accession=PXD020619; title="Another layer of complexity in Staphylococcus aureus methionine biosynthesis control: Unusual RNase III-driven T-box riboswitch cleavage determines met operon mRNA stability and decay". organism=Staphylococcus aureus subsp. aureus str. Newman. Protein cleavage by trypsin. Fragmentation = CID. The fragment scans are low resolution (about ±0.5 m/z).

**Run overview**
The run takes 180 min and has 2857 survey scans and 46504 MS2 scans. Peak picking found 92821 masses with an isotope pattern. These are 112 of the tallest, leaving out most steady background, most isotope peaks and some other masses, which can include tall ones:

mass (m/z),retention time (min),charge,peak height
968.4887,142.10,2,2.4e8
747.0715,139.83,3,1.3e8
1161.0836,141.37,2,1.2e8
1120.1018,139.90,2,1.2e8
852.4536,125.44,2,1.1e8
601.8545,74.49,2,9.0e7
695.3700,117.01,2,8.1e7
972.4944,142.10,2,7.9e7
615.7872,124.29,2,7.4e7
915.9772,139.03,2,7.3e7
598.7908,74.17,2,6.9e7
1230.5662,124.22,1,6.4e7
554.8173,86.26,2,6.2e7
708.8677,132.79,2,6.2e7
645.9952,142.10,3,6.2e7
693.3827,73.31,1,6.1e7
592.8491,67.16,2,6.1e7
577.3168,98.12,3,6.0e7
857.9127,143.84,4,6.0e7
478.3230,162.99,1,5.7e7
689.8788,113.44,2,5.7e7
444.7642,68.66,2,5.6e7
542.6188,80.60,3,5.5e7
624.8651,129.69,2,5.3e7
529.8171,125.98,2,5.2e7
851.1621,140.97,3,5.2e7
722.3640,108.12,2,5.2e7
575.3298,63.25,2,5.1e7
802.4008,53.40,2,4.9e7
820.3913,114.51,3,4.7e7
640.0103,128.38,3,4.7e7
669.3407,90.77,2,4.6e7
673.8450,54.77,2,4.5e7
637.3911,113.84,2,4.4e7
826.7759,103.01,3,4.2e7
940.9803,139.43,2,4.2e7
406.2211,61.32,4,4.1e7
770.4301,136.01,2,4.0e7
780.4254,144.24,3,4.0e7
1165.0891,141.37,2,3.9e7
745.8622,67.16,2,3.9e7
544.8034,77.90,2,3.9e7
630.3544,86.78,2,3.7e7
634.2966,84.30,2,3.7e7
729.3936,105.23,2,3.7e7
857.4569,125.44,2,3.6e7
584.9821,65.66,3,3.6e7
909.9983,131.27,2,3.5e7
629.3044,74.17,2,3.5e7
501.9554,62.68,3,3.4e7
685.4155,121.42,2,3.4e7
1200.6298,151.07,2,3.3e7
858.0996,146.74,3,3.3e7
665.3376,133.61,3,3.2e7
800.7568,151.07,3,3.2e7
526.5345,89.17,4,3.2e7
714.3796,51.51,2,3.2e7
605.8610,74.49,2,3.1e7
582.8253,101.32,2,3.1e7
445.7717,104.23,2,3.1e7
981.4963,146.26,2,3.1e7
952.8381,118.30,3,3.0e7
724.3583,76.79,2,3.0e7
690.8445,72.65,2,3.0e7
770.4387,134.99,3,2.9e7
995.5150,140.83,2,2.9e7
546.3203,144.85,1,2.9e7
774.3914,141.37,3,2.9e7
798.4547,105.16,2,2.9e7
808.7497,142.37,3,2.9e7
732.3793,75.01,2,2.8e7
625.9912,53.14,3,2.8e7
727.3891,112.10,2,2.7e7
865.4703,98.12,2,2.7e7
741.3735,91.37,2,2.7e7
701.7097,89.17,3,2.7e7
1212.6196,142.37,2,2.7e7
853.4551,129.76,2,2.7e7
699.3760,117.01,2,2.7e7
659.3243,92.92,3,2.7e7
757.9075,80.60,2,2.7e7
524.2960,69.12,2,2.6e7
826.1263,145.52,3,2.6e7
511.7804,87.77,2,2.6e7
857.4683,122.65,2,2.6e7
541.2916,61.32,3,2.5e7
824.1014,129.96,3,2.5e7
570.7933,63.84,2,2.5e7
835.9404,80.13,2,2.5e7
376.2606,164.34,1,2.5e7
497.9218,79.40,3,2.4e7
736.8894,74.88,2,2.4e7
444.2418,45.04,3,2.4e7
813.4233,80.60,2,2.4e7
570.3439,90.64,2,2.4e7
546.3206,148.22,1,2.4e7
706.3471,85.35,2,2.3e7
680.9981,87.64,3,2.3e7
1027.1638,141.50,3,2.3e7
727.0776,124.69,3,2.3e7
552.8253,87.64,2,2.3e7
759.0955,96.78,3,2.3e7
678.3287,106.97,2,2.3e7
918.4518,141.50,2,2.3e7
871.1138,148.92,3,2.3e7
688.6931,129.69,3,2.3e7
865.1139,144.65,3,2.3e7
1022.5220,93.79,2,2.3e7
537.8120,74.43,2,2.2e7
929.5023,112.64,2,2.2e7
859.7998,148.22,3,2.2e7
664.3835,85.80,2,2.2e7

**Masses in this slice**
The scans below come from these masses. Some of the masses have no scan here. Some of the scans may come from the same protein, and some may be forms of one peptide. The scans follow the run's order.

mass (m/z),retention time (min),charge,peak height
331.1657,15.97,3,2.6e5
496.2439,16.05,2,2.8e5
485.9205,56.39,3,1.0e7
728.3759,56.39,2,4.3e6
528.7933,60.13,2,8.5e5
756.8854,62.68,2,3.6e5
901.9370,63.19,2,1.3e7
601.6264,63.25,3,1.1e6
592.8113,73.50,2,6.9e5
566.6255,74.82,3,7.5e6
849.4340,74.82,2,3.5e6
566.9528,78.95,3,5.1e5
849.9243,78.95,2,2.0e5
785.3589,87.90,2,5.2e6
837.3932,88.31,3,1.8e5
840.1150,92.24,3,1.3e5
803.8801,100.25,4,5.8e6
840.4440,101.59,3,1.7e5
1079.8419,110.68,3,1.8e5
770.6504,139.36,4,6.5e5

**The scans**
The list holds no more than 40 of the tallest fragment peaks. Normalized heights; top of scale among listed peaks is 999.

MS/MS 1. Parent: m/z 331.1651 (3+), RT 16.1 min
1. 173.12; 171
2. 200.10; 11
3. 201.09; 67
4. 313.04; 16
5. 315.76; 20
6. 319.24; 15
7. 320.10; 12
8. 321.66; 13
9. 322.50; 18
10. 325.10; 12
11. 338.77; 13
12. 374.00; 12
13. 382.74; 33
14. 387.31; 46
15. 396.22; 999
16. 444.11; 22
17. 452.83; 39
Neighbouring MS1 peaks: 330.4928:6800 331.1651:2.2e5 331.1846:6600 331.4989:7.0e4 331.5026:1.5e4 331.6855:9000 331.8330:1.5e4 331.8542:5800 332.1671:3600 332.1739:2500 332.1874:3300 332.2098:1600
Putative peptide: SIDRDTER (confidence 90%)
Protein: Small ribosomal subunit protein bS1 (rpsA, Q99U14)
Assignments: 173.12 a2+, 201.09 b2+, 396.22 y6++, 452.83 y7++

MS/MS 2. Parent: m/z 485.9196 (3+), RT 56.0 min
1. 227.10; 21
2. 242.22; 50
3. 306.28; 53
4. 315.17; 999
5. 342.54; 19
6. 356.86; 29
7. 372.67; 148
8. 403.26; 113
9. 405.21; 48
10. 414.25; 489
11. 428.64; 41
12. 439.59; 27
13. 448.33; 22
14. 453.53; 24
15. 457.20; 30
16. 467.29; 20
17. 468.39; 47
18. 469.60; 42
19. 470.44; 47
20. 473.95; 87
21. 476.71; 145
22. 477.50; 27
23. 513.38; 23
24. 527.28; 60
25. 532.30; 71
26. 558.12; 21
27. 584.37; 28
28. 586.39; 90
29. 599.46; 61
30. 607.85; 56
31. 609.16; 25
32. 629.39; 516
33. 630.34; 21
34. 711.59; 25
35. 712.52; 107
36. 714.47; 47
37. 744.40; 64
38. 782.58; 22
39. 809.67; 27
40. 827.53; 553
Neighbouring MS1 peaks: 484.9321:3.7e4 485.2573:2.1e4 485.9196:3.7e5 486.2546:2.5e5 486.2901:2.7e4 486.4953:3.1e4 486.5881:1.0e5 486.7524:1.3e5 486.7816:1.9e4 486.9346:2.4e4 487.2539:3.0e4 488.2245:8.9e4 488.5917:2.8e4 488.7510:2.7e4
Putative peptide: IKVEELDPENNR (confidence 99%)
Protein: Small ribosomal subunit protein bS1 (rpsA, Q99U14)
Assignments: 242.22 b2+, 315.17 y5++, 356.86 b6++, 372.67 y6++, 403.26 y3+, 414.25 b7++, 470.44 b4+, 527.28 b9++, 532.30 y4+, 584.37 b10++, 599.46 b5+, 607.85 y10++, 629.39 y5+, 630.34 y5+ isotope, 712.52 b6+, 744.40 y6+, 827.53 b7+

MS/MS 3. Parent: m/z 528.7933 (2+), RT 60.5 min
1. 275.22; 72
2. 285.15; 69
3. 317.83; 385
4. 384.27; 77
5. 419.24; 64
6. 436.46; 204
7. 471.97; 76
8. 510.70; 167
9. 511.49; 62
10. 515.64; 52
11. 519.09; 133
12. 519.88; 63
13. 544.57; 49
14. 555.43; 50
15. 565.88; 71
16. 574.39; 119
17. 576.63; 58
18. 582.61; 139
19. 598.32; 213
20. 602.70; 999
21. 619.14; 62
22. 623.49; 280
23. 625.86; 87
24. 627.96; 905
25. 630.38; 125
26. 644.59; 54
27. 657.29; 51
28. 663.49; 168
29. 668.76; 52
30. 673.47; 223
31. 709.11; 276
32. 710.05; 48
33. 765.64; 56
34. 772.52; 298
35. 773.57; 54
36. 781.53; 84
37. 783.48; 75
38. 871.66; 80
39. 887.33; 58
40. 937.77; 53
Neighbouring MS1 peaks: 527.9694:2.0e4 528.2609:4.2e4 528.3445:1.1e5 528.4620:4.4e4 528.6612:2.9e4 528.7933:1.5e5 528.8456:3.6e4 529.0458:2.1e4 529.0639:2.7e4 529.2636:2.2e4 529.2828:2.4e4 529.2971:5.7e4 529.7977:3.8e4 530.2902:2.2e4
Putative peptide: [Carbamidomethyl]-GGLVVDVGQR (confidence 35%)
Protein: Small ribosomal subunit protein bS1 (rpsA, Q99U14), if the peptide is right
Assignments: 384.27 b4+, 471.97 y9++, 574.39 y5+, 598.32 b6+, 673.47 y6+, 772.52 y7+, 773.57 y7+ isotope

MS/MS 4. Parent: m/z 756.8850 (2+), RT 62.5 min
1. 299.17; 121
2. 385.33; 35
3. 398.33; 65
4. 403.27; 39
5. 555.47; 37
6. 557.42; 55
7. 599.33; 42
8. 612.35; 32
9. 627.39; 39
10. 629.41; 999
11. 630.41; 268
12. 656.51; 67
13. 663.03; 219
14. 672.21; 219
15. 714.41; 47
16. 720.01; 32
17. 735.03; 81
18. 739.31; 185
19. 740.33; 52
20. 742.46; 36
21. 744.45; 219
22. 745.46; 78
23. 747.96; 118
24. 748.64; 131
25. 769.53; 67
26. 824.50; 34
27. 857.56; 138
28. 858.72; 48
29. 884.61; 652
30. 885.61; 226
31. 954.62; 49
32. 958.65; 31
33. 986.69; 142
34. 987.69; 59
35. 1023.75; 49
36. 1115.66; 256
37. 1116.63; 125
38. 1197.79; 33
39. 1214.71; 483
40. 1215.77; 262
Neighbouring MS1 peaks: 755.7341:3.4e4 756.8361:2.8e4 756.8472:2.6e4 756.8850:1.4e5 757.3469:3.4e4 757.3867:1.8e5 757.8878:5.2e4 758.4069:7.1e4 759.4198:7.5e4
Against scan 2, this peptide measures about 57.02 Da heavier. Shared peaks include scan 2's y3+, y5+ and y6+. Moved by the same mass: scan 2's b2+ to 299.17, b5+ to 656.51, b6+ to 769.53, b7+ to 884.61.
Putative peptide: [Carbamidomethyl]-IKVEELDPENNR (confidence 80%)
Protein: Small ribosomal subunit protein bS1 (rpsA, Q99U14), if the peptide is right
Assignments: 299.17 b2+, 398.33 b3+, 403.27 y3+, 612.35 y5-NH3+, 629.41 y5+, 630.41 y5+ isotope, 656.51 b5+, 663.03 y11-H2O++, 672.21 y11++, 744.45 y6+, 745.46 y6+ isotope, 747.96 precursor-H2O++, 769.53 b6+, 857.56 y7+, 858.72 y7+ isotope, 884.61 b7+, 885.61 b7+ isotope, 986.69 y8+, 987.69 y8+ isotope, 1115.66 y9+, 1116.63 y9+ isotope, 1197.79 y10-NH3+, 1214.71 y10+, 1215.77 y10+ isotope

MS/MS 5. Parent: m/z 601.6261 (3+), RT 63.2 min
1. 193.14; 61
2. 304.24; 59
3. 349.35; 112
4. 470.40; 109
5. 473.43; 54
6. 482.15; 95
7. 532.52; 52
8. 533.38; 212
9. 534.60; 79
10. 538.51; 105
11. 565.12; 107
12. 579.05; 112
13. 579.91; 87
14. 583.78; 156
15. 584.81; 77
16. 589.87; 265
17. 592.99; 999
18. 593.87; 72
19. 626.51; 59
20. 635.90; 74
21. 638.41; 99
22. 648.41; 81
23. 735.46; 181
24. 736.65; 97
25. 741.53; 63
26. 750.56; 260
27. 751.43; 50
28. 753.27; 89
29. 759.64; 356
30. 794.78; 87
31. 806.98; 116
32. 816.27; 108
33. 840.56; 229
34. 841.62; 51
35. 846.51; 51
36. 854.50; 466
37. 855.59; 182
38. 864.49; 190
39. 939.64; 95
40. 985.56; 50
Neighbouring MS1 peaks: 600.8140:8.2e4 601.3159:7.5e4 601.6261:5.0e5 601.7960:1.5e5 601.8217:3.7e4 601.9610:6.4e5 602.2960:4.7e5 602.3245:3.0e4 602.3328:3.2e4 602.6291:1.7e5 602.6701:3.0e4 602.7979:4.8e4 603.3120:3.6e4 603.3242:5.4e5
Putative peptide: ATLPNEDVVESDPSTTK (confidence 99%)
Protein: Small ribosomal subunit protein bS1 (rpsA, Q99U14)
Assignments: 349.35 y3+, 470.40 b9++, 473.43 y9-H2O++, 482.15 y9++, 533.38 y5+, 626.51 b6+, 635.90 b12++, 648.41 y6+, 735.46 y7+, 736.65 y7+ isotope, 741.53 b7+, 750.56 y14-H2O++, 759.64 y14++, 806.98 y15-H2O++, 816.27 y15++, 840.56 b8+, 841.62 b8+ isotope, 846.51 y8-H2O+, 864.49 y8+, 939.64 b9+

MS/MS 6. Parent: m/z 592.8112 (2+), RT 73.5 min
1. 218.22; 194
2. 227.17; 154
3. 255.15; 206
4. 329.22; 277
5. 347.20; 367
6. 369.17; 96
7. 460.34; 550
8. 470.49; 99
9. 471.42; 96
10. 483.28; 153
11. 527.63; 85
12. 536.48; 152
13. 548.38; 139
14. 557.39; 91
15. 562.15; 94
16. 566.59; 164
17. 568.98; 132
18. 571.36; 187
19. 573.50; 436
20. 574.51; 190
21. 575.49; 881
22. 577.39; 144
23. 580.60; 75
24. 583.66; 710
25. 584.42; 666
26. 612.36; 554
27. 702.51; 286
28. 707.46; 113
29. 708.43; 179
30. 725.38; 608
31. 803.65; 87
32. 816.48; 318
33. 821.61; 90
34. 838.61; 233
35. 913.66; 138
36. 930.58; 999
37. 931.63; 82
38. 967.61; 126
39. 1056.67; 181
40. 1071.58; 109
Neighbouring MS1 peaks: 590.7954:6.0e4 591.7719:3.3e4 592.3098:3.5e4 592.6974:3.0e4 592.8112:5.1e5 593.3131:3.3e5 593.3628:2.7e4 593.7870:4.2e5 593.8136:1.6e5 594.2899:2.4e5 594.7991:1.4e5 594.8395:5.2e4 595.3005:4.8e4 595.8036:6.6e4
Putative peptide: unassigned

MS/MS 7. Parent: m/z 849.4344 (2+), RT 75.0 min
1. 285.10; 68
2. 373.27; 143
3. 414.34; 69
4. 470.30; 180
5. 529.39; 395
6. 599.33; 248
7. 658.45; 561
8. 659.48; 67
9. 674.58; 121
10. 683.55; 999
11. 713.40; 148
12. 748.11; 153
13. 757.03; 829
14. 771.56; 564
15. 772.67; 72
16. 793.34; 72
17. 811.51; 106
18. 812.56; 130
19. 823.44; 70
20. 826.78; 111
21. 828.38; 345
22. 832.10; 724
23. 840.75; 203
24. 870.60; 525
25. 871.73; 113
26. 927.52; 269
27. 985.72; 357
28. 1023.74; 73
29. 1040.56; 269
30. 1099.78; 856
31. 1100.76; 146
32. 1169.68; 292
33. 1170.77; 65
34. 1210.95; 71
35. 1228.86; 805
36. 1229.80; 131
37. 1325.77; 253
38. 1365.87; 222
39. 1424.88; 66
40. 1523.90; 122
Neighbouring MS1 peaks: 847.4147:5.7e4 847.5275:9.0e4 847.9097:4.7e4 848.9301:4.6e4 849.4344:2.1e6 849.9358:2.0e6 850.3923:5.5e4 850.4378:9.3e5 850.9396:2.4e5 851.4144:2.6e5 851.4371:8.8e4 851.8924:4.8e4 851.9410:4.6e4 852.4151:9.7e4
Putative peptide: GQFHENDVIEGVVVR (confidence 99%)
Protein: Small ribosomal subunit protein bS1 (rpsA, Q99U14)
Assignments: 373.27 y3+, 470.30 b4+, 529.39 y5+, 599.33 b5+, 658.45 y6+, 659.48 y6+ isotope, 674.58 y12-H2O++, 683.55 y12++, 713.40 b6+, 748.11 y13-H2O++, 757.03 y13++, 771.56 y7+, 772.67 y7+ isotope, 828.38 b7+, 840.75 precursor-H2O++, 870.60 y8+, 871.73 y8+ isotope, 927.52 b8+, 985.72 y9+, 1040.56 b9+, 1099.78 y10+, 1100.76 y10+ isotope, 1169.68 b10+, 1170.77 b10+ isotope, 1228.86 y11+, 1229.80 y11+ isotope, 1325.77 b12+, 1365.87 y12+, 1424.88 b13+, 1523.90 b14+

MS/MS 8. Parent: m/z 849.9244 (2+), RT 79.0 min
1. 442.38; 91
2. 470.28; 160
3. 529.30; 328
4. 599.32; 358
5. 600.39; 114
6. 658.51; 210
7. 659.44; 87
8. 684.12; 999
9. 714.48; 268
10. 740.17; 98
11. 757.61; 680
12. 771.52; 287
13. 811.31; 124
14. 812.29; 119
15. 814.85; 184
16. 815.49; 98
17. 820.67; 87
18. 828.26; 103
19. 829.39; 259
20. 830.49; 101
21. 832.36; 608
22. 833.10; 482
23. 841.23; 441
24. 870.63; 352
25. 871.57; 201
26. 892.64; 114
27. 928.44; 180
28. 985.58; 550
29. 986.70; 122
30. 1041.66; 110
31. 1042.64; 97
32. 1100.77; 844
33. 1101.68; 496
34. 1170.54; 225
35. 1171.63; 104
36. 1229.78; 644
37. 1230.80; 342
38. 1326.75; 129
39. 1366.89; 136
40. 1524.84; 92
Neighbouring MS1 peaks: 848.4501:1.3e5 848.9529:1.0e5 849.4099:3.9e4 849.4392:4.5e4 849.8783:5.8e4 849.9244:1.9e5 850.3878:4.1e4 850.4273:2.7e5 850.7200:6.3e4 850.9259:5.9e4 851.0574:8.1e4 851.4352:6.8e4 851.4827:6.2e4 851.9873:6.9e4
Relative to scan 7, this peptide measures about 0.98 Da heavier. The peaks in common include that scan's b4+, b5+, y5+, y6+, y7+, y8+ and y9+.
Putative peptide: GQFHEN[Deamidated]DVIEGVVVR (confidence 99%)
Protein: Small ribosomal subunit protein bS1 (rpsA, Q99U14)
Assignments: 442.38 a4+, 470.28 b4+, 529.30 y5+, 599.32 b5+, 600.39 b5+ isotope, 658.51 y6+, 659.44 y6+ isotope, 684.12 y12++, 714.48 b6+, 757.61 y13++, 771.52 y7+, 811.31 b7-H2O+, 829.39 b7+, 830.49 b7+ isotope, 841.23 precursor-H2O++, 870.63 y8+, 871.57 y8+ isotope, 928.44 b8+, 985.58 y9+, 986.70 y9+ isotope, 1041.66 b9+, 1100.77 y10+, 1101.68 y10+ isotope, 1170.54 b10+, 1171.63 b10+ isotope, 1229.78 y11+, 1230.80 y11+ isotope, 1326.75 b12+, 1366.89 y12+, 1524.84 b14+

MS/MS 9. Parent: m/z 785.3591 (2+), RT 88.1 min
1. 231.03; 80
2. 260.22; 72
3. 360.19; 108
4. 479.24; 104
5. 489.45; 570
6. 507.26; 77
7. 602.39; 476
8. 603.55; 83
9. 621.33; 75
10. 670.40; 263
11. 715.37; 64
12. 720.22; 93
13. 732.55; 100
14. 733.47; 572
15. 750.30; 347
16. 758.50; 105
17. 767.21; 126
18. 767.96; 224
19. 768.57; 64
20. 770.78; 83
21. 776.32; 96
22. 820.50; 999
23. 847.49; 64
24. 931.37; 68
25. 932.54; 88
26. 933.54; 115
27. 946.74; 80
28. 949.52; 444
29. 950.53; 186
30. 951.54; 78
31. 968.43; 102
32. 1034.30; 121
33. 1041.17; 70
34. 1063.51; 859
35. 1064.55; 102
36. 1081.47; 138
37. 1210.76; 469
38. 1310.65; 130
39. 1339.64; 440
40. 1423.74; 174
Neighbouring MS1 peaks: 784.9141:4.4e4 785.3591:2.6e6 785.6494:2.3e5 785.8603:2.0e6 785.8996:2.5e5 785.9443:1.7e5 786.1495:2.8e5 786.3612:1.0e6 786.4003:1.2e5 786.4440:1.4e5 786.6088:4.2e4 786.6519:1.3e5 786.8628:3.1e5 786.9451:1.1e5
Putative peptide: TEEFNESMINDIK (confidence 99%)
Protein: Small ribosomal subunit protein bS1 (rpsA, Q99U14)
Assignments: 231.03 b2+, 260.22 y2+, 360.19 b3+, 479.24 a4+, 489.45 y4+, 507.26 b4+, 602.39 y5+, 603.55 y5+ isotope, 621.33 b5+, 670.40 y11++, 715.37 y6-H2O+, 733.47 y6+, 750.30 b6+, 776.32 precursor-H2O++, 820.50 y7+, 931.37 y8-H2O+, 932.54 y8-NH3+, 949.52 y8+, 950.53 y8+ isotope, 968.43 b8+, 1063.51 y9+, 1064.55 y9+ isotope, 1081.47 b9+, 1210.76 y10+, 1310.65 b11+, 1339.64 y11+, 1423.74 b12+

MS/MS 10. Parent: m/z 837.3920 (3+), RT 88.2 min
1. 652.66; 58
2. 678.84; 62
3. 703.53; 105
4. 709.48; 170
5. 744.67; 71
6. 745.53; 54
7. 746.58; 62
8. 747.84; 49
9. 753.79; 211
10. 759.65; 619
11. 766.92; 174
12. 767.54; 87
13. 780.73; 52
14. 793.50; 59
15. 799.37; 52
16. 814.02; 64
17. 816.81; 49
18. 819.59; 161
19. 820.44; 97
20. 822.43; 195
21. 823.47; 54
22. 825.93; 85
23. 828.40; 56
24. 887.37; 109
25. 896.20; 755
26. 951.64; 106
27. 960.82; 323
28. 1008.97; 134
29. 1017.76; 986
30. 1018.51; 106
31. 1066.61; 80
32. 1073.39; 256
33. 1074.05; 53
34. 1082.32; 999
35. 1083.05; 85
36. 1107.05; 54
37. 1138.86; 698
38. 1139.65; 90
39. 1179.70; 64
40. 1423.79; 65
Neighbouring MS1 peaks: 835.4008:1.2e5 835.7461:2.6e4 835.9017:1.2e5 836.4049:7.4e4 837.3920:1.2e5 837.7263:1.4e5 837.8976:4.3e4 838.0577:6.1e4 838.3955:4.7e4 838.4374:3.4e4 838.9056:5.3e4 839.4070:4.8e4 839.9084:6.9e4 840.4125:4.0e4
Putative peptide: AYLENEEEDNPTIGDM[Oxidation]IGDKLK (confidence 90%)
Protein: Small ribosomal subunit protein bS1 (rpsA, Q99U14)
Assignments: 678.84 y18+++, 703.53 b12++, 709.48 y13++, 759.65 y20+++ or b13++, 766.92 y14++, 814.02 y21+++, 822.43 y15-H2O++, 887.37 y16-NH3++ or y16-H2O++, 896.20 y16++, 951.64 y17-H2O++, 960.82 y17++, 1017.76 y18++, 1082.32 y19++, 1138.86 y20++

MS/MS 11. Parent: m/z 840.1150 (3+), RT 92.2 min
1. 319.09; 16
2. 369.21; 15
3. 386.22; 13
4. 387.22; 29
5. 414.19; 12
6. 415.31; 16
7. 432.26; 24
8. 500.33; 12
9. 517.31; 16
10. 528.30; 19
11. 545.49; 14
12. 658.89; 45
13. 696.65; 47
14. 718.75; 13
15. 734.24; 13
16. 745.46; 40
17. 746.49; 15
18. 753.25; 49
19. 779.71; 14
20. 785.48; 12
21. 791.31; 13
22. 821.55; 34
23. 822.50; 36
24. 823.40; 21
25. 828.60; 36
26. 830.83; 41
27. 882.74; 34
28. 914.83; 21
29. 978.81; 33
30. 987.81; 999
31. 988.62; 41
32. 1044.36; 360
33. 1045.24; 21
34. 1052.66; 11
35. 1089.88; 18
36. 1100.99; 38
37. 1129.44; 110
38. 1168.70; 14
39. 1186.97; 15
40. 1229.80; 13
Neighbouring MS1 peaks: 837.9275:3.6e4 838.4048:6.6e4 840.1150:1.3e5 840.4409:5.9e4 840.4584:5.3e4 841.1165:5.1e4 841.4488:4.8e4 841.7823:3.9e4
Putative peptide: FNGIIPISQLSTHHIDSPSEVVK (confidence 90%)
Protein: Small ribosomal subunit protein bS1 (rpsA, Q99U14)
Assignments: 432.26 b4+, 658.89 y18+++, 745.46 y7+, 746.49 y7+ isotope, 753.25 y21+++, 882.74 y16++, 987.81 y18++, 1044.36 y19++, 1100.99 y20++, 1129.44 y21++

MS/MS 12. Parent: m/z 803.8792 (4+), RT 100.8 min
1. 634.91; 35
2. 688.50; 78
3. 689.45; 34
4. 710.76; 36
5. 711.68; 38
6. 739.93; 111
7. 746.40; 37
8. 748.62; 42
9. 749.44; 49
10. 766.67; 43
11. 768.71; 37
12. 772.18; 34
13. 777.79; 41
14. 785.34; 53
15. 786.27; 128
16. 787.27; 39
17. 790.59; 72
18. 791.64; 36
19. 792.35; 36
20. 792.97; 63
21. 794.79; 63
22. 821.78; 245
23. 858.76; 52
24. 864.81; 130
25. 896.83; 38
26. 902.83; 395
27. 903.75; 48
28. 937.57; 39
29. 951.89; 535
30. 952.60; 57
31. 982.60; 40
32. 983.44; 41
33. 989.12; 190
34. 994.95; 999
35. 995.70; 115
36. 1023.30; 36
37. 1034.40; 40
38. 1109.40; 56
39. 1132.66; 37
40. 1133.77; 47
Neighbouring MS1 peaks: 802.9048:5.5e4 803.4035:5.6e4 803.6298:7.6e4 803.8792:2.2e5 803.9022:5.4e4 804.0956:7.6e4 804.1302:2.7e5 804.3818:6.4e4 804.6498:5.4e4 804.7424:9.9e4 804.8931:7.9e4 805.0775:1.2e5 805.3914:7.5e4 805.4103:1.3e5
Putative peptide: TEEFNESMINDIKEGDKVTGEVQQVEDK as its M+1 isotope (confidence 45%)
Protein: Small ribosomal subunit protein bS1 (rpsA, Q99U14), if the peptide is right
Assignments: 746.40 y6+, 821.78 y22+++ or y15-H2O++, 864.81 y23+++, 902.83 y24+++, 951.89 y17++ or y25+++, 994.95 y26+++, 1132.66 y10+

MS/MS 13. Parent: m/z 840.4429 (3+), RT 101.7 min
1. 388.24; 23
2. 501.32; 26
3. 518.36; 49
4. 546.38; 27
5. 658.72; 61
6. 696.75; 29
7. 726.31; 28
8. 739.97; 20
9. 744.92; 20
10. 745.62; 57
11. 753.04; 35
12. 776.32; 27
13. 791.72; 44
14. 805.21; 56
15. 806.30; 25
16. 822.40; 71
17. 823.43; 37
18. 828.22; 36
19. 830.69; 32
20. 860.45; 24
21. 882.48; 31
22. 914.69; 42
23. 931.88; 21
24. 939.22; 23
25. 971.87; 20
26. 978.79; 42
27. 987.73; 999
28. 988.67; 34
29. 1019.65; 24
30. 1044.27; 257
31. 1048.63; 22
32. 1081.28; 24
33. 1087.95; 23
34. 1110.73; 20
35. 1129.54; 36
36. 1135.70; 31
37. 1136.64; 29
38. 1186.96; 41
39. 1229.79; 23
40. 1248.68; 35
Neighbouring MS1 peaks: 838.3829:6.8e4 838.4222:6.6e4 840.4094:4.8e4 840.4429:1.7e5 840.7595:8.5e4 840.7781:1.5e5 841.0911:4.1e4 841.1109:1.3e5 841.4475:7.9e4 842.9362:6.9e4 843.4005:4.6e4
Against scan 11, the neutral mass is about 0.98 Da heavier. Recurring here: scan 11's y7+, y18++ and y19++.
Putative peptide: FN[Deamidated]GIIPISQLSTHHIDSPSEVVK (confidence 80%)
Protein: Small ribosomal subunit protein bS1 (rpsA, Q99U14), if the peptide is right
Assignments: 546.38 b5+, 745.62 y7+, 860.45 y8+, 931.88 b17++, 939.22 y17++, 987.73 y18++, 1044.27 y19++, 1110.73 y10+, 1186.96 y22++

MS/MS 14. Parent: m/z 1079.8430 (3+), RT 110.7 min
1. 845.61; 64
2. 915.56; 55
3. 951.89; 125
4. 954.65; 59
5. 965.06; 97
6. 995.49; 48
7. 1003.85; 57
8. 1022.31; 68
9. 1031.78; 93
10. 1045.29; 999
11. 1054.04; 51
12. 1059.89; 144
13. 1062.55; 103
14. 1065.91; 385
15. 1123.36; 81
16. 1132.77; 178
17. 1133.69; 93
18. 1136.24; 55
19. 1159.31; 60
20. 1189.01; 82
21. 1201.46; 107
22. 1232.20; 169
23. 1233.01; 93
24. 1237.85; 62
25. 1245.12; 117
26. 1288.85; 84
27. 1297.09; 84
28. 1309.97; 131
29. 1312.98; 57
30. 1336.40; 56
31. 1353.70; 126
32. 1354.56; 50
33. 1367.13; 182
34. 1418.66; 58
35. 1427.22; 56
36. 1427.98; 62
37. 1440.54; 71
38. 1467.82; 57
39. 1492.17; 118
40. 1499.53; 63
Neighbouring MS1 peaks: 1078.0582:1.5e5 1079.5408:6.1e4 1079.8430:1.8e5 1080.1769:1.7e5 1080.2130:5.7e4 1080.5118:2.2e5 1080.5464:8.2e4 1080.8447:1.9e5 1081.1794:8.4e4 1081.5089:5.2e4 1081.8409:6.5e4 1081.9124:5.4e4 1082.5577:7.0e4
Putative peptide: [Delta:H(2)C(2)]-TEEFNESMINDIKEGDKVTGEVQQVEDK (confidence 30%)
Protein: Small ribosomal subunit protein bS1 (rpsA, Q99U14), if the peptide is right
Assignments: 951.89 y17++ or y25+++, 1031.78 y9+, 1065.91 y19++, 1132.77 y10+ or b20++, 1237.85 b22-H2O++

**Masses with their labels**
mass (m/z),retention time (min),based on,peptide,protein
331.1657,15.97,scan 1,SIDRDTER,rpsA
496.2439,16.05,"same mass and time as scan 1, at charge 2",SIDRDTER,rpsA
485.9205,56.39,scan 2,IKVEELDPENNR,rpsA
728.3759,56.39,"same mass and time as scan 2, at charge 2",IKVEELDPENNR,rpsA
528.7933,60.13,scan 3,[Carbamidomethyl]-GGLVVDVGQR (only a guess),"rpsA, if the peptide is right"
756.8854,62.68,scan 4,[Carbamidomethyl]-IKVEELDPENNR (uncertain),"rpsA, if the peptide is right"
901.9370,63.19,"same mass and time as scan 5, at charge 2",ATLPNEDVVESDPSTTK,rpsA
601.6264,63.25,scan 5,ATLPNEDVVESDPSTTK,rpsA
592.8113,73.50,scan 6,unknown,-
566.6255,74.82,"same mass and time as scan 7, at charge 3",GQFHENDVIEGVVVR,rpsA
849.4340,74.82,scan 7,GQFHENDVIEGVVVR,rpsA
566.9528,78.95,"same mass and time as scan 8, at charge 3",GQFHEN[Deamidated]DVIEGVVVR,rpsA
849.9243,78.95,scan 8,GQFHEN[Deamidated]DVIEGVVVR,rpsA
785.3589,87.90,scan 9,TEEFNESMINDIK,rpsA
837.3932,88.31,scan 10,AYLENEEEDNPTIGDM[Oxidation]IGDKLK,rpsA
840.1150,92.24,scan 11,FNGIIPISQLSTHHIDSPSEVVK,rpsA
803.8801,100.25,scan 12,TEEFNESMINDIKEGDKVTGEVQQVEDK as its M+1 isotope (only a guess),"rpsA, if the peptide is right"
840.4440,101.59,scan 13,FN[Deamidated]GIIPISQLSTHHIDSPSEVVK (uncertain),"rpsA, if the peptide is right"
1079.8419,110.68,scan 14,[Delta:H(2)C(2)]-TEEFNESMINDIKEGDKVTGEVQQVEDK (only a guess),"rpsA, if the peptide is right"
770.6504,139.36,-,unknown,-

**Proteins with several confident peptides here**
- Scans 1, 2, 5, 7, 8, 9, 10 and 11: 7 peptides of Small ribosomal subunit protein bS1 (rpsA, Q99U14). These scans cover residues 2-14, 40-62, 156-167, 249-256, 274-288 and 349-387 of its 391 residues. Scans 3, 4, 12, 13 and 14 may belong here too.